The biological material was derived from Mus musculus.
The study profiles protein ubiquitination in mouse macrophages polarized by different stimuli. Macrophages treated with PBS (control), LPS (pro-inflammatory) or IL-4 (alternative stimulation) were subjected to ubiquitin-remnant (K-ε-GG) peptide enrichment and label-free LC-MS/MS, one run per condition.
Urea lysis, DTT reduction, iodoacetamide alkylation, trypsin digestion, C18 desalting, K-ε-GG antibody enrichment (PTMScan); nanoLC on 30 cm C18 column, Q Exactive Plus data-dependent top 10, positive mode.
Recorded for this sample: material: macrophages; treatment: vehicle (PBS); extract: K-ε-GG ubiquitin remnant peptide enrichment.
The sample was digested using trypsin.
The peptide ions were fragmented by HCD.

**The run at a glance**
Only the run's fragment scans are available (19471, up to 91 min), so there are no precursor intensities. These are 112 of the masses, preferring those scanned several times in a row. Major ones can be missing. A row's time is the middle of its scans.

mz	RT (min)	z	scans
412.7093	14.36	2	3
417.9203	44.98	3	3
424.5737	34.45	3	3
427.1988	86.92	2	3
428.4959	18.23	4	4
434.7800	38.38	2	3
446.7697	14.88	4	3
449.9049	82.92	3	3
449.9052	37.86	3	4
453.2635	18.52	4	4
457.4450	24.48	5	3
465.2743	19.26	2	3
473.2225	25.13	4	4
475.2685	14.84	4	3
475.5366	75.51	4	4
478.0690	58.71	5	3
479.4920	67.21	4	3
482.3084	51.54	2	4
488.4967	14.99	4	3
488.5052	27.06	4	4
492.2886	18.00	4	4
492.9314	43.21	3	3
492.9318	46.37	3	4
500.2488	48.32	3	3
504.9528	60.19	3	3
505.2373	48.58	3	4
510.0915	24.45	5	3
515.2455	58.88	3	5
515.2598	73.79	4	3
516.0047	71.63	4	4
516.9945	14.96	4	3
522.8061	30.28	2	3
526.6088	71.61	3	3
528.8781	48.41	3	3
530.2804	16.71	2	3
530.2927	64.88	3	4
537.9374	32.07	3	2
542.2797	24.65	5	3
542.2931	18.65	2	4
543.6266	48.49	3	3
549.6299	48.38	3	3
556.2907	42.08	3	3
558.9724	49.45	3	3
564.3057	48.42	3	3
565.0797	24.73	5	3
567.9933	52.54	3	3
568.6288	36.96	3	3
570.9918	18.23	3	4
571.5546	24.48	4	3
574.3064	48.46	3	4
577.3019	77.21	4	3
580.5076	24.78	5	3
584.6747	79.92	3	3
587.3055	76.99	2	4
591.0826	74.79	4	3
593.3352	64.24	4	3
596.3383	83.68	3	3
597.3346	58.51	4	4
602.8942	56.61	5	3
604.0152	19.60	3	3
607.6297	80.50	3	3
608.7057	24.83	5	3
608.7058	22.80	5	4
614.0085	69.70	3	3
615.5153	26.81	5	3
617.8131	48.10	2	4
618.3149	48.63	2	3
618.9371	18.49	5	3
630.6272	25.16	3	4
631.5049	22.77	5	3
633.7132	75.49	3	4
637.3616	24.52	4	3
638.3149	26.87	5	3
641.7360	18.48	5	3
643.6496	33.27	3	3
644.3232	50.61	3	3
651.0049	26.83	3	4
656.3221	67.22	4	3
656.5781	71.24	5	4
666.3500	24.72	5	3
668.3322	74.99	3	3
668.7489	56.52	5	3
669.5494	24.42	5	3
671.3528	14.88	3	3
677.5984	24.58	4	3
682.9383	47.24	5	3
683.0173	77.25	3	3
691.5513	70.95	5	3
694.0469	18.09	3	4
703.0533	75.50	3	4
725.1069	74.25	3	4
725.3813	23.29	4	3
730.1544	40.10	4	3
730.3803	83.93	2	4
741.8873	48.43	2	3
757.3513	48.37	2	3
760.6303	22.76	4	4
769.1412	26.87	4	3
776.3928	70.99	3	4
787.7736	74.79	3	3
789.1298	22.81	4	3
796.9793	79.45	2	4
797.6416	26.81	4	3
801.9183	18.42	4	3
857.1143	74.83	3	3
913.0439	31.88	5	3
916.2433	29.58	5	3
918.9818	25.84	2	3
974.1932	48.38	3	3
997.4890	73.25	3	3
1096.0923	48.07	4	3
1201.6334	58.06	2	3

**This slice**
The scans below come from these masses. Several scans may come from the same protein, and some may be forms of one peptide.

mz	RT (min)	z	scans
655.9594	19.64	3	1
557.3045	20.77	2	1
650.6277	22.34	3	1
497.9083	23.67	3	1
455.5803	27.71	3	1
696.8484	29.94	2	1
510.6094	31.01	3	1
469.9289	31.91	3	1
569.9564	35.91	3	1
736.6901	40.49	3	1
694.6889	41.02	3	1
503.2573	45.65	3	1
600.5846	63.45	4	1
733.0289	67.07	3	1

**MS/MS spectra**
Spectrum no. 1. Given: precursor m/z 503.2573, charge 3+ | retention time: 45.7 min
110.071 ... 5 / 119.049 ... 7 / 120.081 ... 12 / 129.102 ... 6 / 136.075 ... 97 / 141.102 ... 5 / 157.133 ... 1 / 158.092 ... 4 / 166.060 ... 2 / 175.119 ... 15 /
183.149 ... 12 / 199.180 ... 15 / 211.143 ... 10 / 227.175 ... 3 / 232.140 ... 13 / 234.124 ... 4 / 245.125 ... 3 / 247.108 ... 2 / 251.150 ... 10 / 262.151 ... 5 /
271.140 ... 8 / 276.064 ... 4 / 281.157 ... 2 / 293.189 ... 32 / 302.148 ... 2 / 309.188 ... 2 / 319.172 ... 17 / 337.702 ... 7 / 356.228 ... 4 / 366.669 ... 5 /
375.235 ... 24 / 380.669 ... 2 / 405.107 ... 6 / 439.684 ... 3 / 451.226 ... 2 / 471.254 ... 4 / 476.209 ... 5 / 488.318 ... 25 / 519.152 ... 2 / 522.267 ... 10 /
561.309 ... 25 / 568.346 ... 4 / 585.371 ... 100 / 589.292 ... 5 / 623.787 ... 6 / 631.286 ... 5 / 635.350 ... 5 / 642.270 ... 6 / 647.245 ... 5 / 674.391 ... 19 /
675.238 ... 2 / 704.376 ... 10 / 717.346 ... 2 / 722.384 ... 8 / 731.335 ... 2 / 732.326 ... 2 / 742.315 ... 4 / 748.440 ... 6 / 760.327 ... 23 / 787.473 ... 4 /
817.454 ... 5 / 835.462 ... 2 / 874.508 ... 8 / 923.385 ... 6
Putative IDs:
1. LK(+114.04)DC(+57.02)EYPLISR (confident)
Source protein: Ras association domain-containing protein 4 (Rassf4, Q8CB96)
Fragment annotation:
  175.119 y1
  262.151 y2
  375.235 y3
  488.318 y4
  585.371 y5
  293.189 y5²⁺
  748.440 y6
  356.228 b2
  471.254 b3
  631.286 b4
  760.327 b5
  380.669 b5²⁺
  923.385 b6
  158.092 y1-NH3
  245.125 y2-NH3
  568.346 y5-NH3
  742.315 b5-H2O
  183.149 PL-CO internal
  199.180 LI-CO internal
  211.143 PL internal
  227.175 LI internal
  276.064 DC(+57.02) internal
  405.107 DC(+57.02)E internal
  647.245 K(+114.04)DC(+57.02)E internal
  136.075 immonium Y

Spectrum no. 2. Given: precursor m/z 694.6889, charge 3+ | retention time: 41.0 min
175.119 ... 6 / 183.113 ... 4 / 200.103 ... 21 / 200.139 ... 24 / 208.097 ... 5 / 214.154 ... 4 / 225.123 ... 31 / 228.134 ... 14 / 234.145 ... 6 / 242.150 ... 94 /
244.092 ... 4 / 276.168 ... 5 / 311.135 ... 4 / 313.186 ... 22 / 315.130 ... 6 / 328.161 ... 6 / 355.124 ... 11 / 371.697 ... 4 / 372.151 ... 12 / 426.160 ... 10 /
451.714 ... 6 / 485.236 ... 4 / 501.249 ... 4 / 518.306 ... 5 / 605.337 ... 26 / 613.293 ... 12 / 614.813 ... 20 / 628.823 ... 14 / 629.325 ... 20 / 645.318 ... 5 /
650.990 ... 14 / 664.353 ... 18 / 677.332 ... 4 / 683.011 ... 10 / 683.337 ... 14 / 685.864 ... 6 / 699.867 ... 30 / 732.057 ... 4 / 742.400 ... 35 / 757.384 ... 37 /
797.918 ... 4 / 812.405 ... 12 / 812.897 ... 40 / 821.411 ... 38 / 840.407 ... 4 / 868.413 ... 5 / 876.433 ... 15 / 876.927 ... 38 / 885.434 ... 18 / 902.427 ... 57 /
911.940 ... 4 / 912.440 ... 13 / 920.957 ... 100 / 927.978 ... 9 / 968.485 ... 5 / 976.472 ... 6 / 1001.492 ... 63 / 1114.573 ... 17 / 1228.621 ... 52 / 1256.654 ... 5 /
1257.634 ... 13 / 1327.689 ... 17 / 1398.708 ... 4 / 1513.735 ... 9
Putative IDs:
1. LQAQQDAVNIVC(+57.02)HSK(+114.04)TR (confident)
Source protein: 26S proteasome non-ATPase regulatory subunit 4 (Psmd4, O35226)
Fragment annotation:
  175.119 y1
  276.168 y2
  518.306 y3
  605.337 y4
  742.400 y5
  371.697 y5²⁺
  902.427 y6
  451.714 y6²⁺
  1001.492 y7
  501.249 y7²⁺
  1114.573 y8
  1228.621 y9
  614.813 y9²⁺
  1327.689 y10
  664.353 y10²⁺
  1398.708 y11
  699.867 y11²⁺
  1513.735 y12
  757.384 y12²⁺
  821.411 y13²⁺
  885.434 y14²⁺
  920.957 y15²⁺
  242.150 b2
  313.186 b3
  968.485 b9
  812.405 y13-H2O²⁺
  812.897 y13-NH3²⁺
  876.433 y14-H2O²⁺
  876.927 y14-NH3²⁺
  911.940 y15-H2O²⁺
  912.440 y15-NH3²⁺
  976.472 y16-NH3²⁺
  225.123 b2-NH3
  214.154 a2
  200.103 QA internal
  200.139 NI-CO internal
  228.134 NI internal
  244.092 QD internal
  315.130 QDA internal
  328.161 QAQ internal
  372.151 QQD internal

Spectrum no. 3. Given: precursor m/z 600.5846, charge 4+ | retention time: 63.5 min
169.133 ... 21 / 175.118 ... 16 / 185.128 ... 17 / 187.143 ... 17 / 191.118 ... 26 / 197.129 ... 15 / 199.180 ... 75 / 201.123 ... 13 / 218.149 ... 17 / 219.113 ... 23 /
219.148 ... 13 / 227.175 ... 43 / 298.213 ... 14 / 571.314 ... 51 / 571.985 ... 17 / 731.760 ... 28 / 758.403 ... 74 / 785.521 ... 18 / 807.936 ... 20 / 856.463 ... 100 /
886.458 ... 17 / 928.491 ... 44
Putative IDs:
1. IIAFVGSPVEDNEKDLVK(+114.04)LAK (likely)
2. IIAFVGSPVEDNEK(+114.04)DLVKLAK (unlikely)
Positional isomers that this scan does not fully resolve.
Source protein: 26S proteasome non-ATPase regulatory subunit 4 (Psmd4, O35226)
Fragment annotation for the first candidate:
  218.149 y2
  785.521 y6
  758.403 y12²⁺
  807.936 y13²⁺
  856.463 y14²⁺
  571.314 y14³⁺
  928.491 y16²⁺
  227.175 b2
  298.213 b3
  201.123 y2-NH3
  199.180 a2
  169.133 PV-CO internal
  185.128 IA internal
  191.118 AF-CO internal
  197.129 PV internal
  219.113 AF internal

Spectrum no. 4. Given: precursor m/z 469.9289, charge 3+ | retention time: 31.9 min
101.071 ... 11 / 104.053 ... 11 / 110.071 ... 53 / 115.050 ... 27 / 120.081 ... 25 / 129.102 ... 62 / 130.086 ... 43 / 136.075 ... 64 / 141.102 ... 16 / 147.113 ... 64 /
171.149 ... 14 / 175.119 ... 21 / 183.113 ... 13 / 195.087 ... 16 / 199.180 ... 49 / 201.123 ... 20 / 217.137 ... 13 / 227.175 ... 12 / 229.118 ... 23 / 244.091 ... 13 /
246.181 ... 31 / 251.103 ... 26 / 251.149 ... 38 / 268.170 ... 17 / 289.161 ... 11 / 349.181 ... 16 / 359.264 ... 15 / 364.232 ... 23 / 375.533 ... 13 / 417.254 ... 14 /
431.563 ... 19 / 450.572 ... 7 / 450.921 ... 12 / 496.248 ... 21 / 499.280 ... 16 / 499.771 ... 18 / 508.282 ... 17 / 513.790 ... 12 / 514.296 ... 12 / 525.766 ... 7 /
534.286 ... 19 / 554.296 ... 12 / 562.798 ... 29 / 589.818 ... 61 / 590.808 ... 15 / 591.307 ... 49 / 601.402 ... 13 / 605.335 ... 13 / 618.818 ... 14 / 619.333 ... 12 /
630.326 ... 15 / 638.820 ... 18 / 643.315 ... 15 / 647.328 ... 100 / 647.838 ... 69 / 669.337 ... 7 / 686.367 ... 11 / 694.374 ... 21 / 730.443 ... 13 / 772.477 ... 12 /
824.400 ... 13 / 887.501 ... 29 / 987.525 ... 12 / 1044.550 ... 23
Putative IDs:
1. ILHGPC(+57.02)EK(+114.04)IVK (confident)
Source protein: Ras association domain-containing protein 4 (Rassf4, Q8CB96)
Fragment annotation:
  147.113 y1
  246.181 y2
  359.264 y3
  601.402 y4
  730.443 y5
  987.525 y7
  1044.550 y8
  591.307 y9²⁺
  227.175 b2
  364.232 b3
  129.102 y1-H2O
  130.086 y1-NH3
  199.180 a2
  110.071 immonium H

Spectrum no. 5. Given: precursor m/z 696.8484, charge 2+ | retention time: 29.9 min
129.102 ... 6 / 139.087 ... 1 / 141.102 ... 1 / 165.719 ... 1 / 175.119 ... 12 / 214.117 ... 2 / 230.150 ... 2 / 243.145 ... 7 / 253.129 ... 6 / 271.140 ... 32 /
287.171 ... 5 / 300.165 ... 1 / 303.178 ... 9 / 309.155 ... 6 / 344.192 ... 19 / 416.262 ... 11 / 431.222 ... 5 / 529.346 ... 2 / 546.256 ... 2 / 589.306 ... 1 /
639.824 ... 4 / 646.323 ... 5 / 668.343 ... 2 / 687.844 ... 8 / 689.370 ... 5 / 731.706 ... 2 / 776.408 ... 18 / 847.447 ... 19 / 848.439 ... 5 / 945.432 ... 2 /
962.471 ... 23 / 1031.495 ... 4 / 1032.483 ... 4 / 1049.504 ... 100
Putative IDs:
1. TK(+114.04)SDASC(+57.02)IIQR (confident)
Source protein: Ras association domain-containing protein 4 (Rassf4, Q8CB96)
Fragment annotation:
  175.119 y1
  303.178 y2
  416.262 y3
  529.346 y4
  689.370 y5
  776.408 y6
  847.447 y7
  962.471 y8
  1049.504 y9
  646.323 y10²⁺
  344.192 b2
  431.222 b3
  546.256 b4
  1031.495 y9-H2O
  1032.483 y9-NH3
  687.844 parent-H2O²⁺

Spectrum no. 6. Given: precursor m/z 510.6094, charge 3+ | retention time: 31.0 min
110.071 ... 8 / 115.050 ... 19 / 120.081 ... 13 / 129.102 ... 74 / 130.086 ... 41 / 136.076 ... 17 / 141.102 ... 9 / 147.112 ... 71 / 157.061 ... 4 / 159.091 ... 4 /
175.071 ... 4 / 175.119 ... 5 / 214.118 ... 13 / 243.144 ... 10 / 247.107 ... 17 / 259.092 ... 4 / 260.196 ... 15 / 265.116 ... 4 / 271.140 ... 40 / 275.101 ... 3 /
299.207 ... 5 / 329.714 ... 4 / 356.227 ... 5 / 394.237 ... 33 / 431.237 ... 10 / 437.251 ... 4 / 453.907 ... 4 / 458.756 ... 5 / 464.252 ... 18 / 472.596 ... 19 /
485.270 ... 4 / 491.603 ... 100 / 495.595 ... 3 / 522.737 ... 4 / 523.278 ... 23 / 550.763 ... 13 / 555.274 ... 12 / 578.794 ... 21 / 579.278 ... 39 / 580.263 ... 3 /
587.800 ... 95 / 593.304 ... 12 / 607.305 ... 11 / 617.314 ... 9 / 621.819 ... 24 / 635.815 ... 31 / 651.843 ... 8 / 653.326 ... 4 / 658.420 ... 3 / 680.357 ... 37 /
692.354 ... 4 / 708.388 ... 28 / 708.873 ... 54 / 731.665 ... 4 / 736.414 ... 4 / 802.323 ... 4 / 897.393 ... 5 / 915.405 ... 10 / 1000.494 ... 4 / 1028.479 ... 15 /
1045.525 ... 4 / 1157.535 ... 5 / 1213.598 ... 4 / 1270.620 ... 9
Putative IDs:
1. LK(+114.04)EEEEREIIK (confident)
Source protein: Ras association domain-containing protein 4 (Rassf4, Q8CB96)
Fragment annotation:
  147.112 y1
  260.196 y2
  658.420 y5
  329.714 y5²⁺
  394.237 y6²⁺
  458.756 y7²⁺
  523.278 y8²⁺
  587.800 y9²⁺
  708.873 y10²⁺
  356.227 b2
  485.270 b3
  1157.535 b8
  579.278 b8²⁺
  1270.620 b9
  635.815 b9²⁺
  692.354 b10²⁺
  129.102 y1-H2O
  130.086 y1-NH3
  578.794 y9-H2O²⁺
  259.092 EE internal

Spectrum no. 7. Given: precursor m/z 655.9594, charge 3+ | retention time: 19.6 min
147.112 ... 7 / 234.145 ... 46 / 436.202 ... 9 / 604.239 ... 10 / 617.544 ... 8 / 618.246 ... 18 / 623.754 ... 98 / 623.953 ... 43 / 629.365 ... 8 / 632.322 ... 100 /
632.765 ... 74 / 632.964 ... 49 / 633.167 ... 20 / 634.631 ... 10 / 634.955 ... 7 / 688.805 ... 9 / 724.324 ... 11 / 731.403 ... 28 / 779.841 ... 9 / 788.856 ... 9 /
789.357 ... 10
Putative IDs:
1. M(+15.99)K(+114.04)EAC(+57.02)SSSSHVPVSDSK (confident)
Source protein: Ras association domain-containing protein 4 (Rassf4, Q8CB96)
Fragment annotation:
  147.112 y1
  234.145 y2
  436.202 y4
  632.322 y6
  731.403 y7
  688.805 y13²⁺
  724.324 y14²⁺
  788.856 y15²⁺
  618.246 b10²⁺
  779.841 y15-H2O²⁺
  789.357 y15²⁺ M+1

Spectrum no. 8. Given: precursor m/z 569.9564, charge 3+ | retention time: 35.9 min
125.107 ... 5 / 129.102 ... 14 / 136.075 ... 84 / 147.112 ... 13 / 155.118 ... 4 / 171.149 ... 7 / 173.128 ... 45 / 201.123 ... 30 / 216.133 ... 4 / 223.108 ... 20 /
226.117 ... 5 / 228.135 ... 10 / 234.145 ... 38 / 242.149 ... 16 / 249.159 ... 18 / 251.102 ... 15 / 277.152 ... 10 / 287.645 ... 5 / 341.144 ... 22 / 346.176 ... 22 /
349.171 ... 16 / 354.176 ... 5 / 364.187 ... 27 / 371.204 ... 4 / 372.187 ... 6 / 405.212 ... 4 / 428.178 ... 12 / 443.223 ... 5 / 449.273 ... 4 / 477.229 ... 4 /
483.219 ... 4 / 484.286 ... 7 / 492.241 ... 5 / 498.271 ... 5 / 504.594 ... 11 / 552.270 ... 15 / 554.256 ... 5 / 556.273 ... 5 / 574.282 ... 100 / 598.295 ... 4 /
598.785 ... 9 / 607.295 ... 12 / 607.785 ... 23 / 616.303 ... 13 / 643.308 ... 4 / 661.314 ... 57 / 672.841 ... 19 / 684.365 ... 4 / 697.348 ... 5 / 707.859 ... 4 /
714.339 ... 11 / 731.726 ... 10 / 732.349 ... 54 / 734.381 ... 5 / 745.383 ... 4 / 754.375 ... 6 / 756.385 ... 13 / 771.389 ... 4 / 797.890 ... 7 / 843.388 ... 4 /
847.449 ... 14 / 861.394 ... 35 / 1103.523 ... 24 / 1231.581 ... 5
Putative IDs:
1. LSYLQK(+114.04)EASPQDSK (confident)
Source protein: Ras association domain-containing protein 4 (Rassf4, Q8CB96)
Fragment annotation:
  147.112 y1
  234.145 y2
  349.171 y3
  477.229 y4
  574.282 y5
  287.645 y5²⁺
  661.314 y6
  732.349 y7
  861.394 y8
  1103.523 y9
  552.270 y9²⁺
  1231.581 y10
  616.303 y10²⁺
  672.841 y11²⁺
  754.375 y12²⁺
  797.890 y13²⁺
  201.123 b2
  364.187 b3
  129.102 y1-H2O
  216.133 y2-H2O
  556.273 y5-H2O
  643.308 y6-H2O
  714.339 y7-H2O
  843.388 y8-H2O
  607.295 y10-H2O²⁺
  607.785 y10-NH3²⁺
  346.176 b3-H2O
  173.128 a2
  223.108 SY-CO internal
  226.117 PQ internal
  242.149 LQ internal
  249.159 YL-CO internal
  251.102 SY internal
  277.152 YL internal
  341.144 PQD internal
  354.176 K(+114.04)E-H2O internal
  371.204 QK(+114.04) internal
  372.187 K(+114.04)E internal
  405.212 YLQ internal
  428.178 SPQD internal
  443.223 K(+114.04)EA internal
  484.286 LQK(+114.04) internal
  492.241 SYLQ internal
  136.075 immonium Y

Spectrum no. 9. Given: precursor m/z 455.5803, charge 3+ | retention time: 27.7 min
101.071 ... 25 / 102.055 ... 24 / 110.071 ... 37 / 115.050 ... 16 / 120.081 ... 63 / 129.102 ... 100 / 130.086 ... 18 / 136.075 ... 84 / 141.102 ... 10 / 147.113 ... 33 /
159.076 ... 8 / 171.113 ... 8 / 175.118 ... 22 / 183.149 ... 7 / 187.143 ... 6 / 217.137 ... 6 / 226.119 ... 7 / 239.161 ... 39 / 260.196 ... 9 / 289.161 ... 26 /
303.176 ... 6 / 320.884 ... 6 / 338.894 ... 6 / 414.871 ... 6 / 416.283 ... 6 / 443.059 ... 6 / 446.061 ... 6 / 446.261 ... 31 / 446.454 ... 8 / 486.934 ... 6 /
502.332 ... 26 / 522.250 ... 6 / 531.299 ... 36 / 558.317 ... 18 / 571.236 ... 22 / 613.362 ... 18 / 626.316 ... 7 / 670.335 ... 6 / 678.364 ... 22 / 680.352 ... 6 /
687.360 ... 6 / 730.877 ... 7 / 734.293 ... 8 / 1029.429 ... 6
Putative IDs: no confident match

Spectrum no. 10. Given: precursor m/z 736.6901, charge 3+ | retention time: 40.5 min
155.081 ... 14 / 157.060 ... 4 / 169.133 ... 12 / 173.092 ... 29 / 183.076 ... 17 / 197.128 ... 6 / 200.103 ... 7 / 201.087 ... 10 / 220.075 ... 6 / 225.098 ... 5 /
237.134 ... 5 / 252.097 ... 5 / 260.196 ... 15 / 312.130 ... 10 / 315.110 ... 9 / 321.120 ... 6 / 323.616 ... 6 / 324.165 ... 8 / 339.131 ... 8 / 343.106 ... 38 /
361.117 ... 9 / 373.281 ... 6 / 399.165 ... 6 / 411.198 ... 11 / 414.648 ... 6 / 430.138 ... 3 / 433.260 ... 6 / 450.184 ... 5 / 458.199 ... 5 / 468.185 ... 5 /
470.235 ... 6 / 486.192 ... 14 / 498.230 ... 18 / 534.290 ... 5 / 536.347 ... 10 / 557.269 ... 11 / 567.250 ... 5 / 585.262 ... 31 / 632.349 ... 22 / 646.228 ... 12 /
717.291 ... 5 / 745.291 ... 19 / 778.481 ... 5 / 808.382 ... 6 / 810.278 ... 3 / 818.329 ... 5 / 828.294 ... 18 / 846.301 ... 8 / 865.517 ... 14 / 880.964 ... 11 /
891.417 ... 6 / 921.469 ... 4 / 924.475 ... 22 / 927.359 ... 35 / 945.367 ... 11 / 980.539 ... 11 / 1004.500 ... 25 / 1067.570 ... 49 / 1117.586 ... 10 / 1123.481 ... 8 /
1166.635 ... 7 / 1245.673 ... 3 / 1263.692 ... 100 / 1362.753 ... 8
Putative IDs:
1. EAC(+57.02)SSSSHVPVSDSK(+114.04)YILK (confident)
Source protein: Ras association domain-containing protein 4 (Rassf4, Q8CB96)
Fragment annotation:
  260.196 y2
  373.281 y3
  536.347 y4
  778.481 y5
  865.517 y6
  433.260 y6²⁺
  980.539 y7
  1067.570 y8
  534.290 y8²⁺
  1166.635 y9
  1263.692 y10
  632.349 y10²⁺
  1362.753 y11
  880.964 y15²⁺
  924.475 y16²⁺
  1004.500 y17²⁺
  201.087 b2
  361.117 b3
  846.301 b8
  945.367 b9
  1245.673 y10-H2O
  183.076 b2-H2O
  343.106 b3-H2O
  430.138 b4-H2O
  828.294 b8-H2O
  414.648 b8-H2O²⁺
  927.359 b9-H2O
  1123.481 b11-H2O
  173.092 a2
  169.133 VP-CO internal
  197.128 VP internal
  225.098 SH internal
  237.134 HV internal
  312.130 SSH internal
  324.165 SHV internal
  399.165 SSSH internal
  411.198 SSHV internal

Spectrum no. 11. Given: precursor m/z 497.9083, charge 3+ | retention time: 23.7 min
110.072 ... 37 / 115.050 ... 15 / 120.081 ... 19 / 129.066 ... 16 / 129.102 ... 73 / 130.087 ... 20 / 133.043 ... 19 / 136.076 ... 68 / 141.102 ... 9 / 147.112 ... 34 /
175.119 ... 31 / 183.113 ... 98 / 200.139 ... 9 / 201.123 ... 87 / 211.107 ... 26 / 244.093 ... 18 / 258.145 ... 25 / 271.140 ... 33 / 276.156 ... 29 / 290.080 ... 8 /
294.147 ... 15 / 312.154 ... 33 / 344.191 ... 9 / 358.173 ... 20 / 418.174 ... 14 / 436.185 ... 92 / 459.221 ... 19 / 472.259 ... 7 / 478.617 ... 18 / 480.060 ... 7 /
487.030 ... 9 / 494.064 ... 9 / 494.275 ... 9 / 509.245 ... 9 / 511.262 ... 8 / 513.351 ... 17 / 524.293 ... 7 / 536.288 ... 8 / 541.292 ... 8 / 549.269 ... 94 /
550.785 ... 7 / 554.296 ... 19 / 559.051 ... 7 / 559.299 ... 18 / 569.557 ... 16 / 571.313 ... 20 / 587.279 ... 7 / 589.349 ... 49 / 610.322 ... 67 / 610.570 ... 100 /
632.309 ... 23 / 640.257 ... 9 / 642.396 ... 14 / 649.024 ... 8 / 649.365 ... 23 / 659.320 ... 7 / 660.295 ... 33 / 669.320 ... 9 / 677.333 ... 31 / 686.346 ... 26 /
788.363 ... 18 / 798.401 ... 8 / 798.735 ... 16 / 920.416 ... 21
Putative IDs:
1. EVTK(+114.04)DQQLC(+57.02)EK (confident)
Source protein: Ankyrin repeat and SOCS box protein 8 (Asb8, Q91ZT9)
Fragment annotation:
  147.112 y1
  276.156 y2
  436.185 y3
  549.269 y4
  677.333 y5
  920.416 y7
  632.309 y9²⁺
  129.102 y1-H2O
  130.087 y1-NH3
  258.145 y2-H2O
  418.174 y3-H2O
  659.320 y5-H2O
  660.295 y5-NH3
  788.363 y6-NH3
  211.107 b2-H2O
  312.154 b3-H2O
  554.296 b4-H2O
  669.320 b5-H2O
  201.123 a2
  459.221 TK(+114.04)D internal
  587.279 TK(+114.04)DQ internal
  133.043 immonium C(cam)

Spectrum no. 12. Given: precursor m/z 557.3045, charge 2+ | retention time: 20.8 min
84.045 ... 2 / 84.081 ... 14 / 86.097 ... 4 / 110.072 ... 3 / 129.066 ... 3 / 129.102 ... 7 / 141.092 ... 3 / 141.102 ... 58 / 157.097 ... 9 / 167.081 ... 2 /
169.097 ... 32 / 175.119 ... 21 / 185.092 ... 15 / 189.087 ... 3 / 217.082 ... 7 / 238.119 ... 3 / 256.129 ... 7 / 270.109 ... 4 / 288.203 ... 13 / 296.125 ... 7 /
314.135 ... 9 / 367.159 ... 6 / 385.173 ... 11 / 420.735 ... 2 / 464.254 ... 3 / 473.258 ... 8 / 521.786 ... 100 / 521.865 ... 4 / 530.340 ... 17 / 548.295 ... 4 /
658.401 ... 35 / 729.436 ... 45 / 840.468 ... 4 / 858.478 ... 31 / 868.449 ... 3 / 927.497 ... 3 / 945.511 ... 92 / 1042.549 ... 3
Putative IDs:
1. APSEAQK(+114.04)IR (confident)
Source protein: Ras association domain-containing protein 4 (Rassf4, Q8CB96)
Fragment annotation:
  175.119 y1
  288.203 y2
  530.340 y3
  658.401 y4
  729.436 y5
  858.478 y6
  945.511 y7
  473.258 y7²⁺
  521.786 y8²⁺
  169.097 b2
  256.129 b3
  385.173 b4
  840.468 y6-H2O
  420.735 y6-H2O²⁺
  927.497 y7-H2O
  464.254 y7-H2O²⁺
  238.119 b3-H2O
  367.159 b4-H2O
  141.102 a2
  548.295 parent-H2O²⁺
  157.097 PS-CO internal
  167.081 PS-H2O internal
  185.092 PS internal
  189.087 SE-CO internal
  217.082 SE internal
  296.125 PSE-H2O internal
  314.135 PSE internal
  84.045 immonium E-H2O
  86.097 immonium L/I

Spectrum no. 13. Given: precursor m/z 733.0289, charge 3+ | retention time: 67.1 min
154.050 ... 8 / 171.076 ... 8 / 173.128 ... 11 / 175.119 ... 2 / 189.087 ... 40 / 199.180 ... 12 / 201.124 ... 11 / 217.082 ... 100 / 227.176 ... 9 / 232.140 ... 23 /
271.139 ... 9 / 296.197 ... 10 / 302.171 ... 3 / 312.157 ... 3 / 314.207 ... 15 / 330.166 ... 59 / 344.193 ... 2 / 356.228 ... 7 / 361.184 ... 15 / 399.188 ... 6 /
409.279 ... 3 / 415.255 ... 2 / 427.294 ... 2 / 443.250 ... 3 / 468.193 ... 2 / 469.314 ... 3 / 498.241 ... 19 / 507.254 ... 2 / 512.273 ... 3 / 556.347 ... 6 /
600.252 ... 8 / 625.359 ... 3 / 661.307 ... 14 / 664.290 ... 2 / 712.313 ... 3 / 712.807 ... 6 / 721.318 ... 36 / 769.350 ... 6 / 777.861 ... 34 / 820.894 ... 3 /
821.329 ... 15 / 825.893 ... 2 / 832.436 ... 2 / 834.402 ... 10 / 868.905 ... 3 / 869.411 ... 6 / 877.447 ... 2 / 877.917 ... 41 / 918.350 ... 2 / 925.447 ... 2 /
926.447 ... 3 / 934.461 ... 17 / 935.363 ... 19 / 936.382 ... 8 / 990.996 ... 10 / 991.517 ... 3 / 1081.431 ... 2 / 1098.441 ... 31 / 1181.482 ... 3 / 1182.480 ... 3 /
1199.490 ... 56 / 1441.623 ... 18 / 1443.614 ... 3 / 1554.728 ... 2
Putative IDs:
1. SELLSLLK(+114.04)TYNC(+57.02)YHEGR (confident)
Source protein: Ras association domain-containing protein 4 (Rassf4, Q8CB96)
Fragment annotation:
  175.119 y1
  232.140 y2
  361.184 y3
  498.241 y4
  661.307 y5
  821.329 y6
  468.193 y7²⁺
  1098.441 y8
  1199.490 y9
  600.252 y9²⁺
  1441.623 y10
  721.318 y10²⁺
  777.861 y11²⁺
  834.402 y12²⁺
  877.917 y13²⁺
  934.461 y14²⁺
  990.996 y15²⁺
  217.082 b2
  330.166 b3
  443.250 b4
  918.350 y7-NH3
  1181.482 y9-H2O
  712.313 y10-H2O²⁺
  712.807 y10-NH3²⁺
  769.350 y11-NH3²⁺
  825.893 y12-NH3²⁺
  868.905 y13-H2O²⁺
  869.411 y13-NH3²⁺
  925.447 y14-H2O²⁺
  312.157 b3-H2O
  512.273 b5-H2O
  625.359 b6-H2O
  189.087 a2
  302.171 a3
  415.255 a4
  173.128 LS-CO internal
  199.180 LL-CO internal
  201.124 LS internal
  227.176 LL internal
  296.197 LLS-H2O internal
  314.207 LLS internal
  344.193 K(+114.04)T internal
  356.228 LK(+114.04) internal
  427.294 LLSL internal
  469.314 LLK(+114.04) internal
  507.254 K(+114.04)TY internal
  556.347 SLLK(+114.04) internal
  1182.480 y9-H2O M+1

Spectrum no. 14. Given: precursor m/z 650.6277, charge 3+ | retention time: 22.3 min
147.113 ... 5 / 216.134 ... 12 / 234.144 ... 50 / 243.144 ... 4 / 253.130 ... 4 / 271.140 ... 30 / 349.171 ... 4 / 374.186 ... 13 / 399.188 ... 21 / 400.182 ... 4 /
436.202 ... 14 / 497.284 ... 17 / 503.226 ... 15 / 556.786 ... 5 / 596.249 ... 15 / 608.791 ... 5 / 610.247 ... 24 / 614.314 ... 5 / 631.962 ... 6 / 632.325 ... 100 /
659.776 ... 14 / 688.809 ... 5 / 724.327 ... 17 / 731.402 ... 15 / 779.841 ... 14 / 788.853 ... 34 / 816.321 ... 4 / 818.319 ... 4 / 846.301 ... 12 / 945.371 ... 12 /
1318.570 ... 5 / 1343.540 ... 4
Compared with scan 7, the neutral mass is about 16.00 Da lighter. Recurring here: scan 7's y1, y2, y4, y6, y7, y13²⁺, y14²⁺ and y15²⁺. Moved by the same mass, divided by the ion's charge: that scan's b10²⁺ to 610.247.
Putative IDs:
1. MK(+114.04)EAC(+57.02)SSSSHVPVSDSK (confident)
Source protein: Ras association domain-containing protein 4 (Rassf4, Q8CB96)
Fragment annotation:
  147.113 y1
  234.144 y2
  349.171 y3
  436.202 y4
  632.325 y6
  731.402 y7
  608.791 y12²⁺
  688.809 y13²⁺
  724.327 y14²⁺
  788.853 y15²⁺
  374.186 b2
  503.226 b3
  610.247 b10²⁺
  1318.570 b11
  659.776 b11²⁺
  216.134 y2-H2O
  614.314 y6-H2O
  779.841 y15-H2O²⁺
  399.188 PVSD internal

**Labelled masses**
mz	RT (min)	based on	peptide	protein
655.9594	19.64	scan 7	M(+15.99)K(+114.04)EAC(+57.02)SSSSHVPVSDSK	Rassf4
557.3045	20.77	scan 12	APSEAQK(+114.04)IR	Rassf4
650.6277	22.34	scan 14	MK(+114.04)EAC(+57.02)SSSSHVPVSDSK	Rassf4
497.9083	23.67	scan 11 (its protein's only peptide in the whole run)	EVTK(+114.04)DQQLC(+57.02)EK	Asb8 (rests on one peptide)
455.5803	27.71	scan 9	unassigned	-
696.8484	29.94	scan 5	TK(+114.04)SDASC(+57.02)IIQR	Rassf4
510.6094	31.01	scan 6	LK(+114.04)EEEEREIIK	Rassf4
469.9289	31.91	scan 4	ILHGPC(+57.02)EK(+114.04)IVK	Rassf4
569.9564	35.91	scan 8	LSYLQK(+114.04)EASPQDSK	Rassf4
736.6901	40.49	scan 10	EAC(+57.02)SSSSHVPVSDSK(+114.04)YILK	Rassf4
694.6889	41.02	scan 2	LQAQQDAVNIVC(+57.02)HSK(+114.04)TR	Psmd4
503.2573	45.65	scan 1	LK(+114.04)DC(+57.02)EYPLISR	Rassf4
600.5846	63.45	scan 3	IIAFVGSPVEDNEKDLVK(+114.04)LAK (site uncertain)	Psmd4
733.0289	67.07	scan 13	SELLSLLK(+114.04)TYNC(+57.02)YHEGR	Rassf4

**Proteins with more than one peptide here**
- Scans 1, 4, 5, 6, 7, 8, 10, 12, 13 and 14: 9 peptides of Ras association domain-containing protein 4 (Rassf4, Q8CB96). These scans cover residues 1-38, 90-103, 140-150, 156-164, 234-255 and 289-299 of its 322 residues.
- Scans 2 and 3: 2 peptides of 26S proteasome non-ATPase regulatory subunit 4 (Psmd4, O35226). These scans cover residues 26-42 and 109-129 of its 376 residues.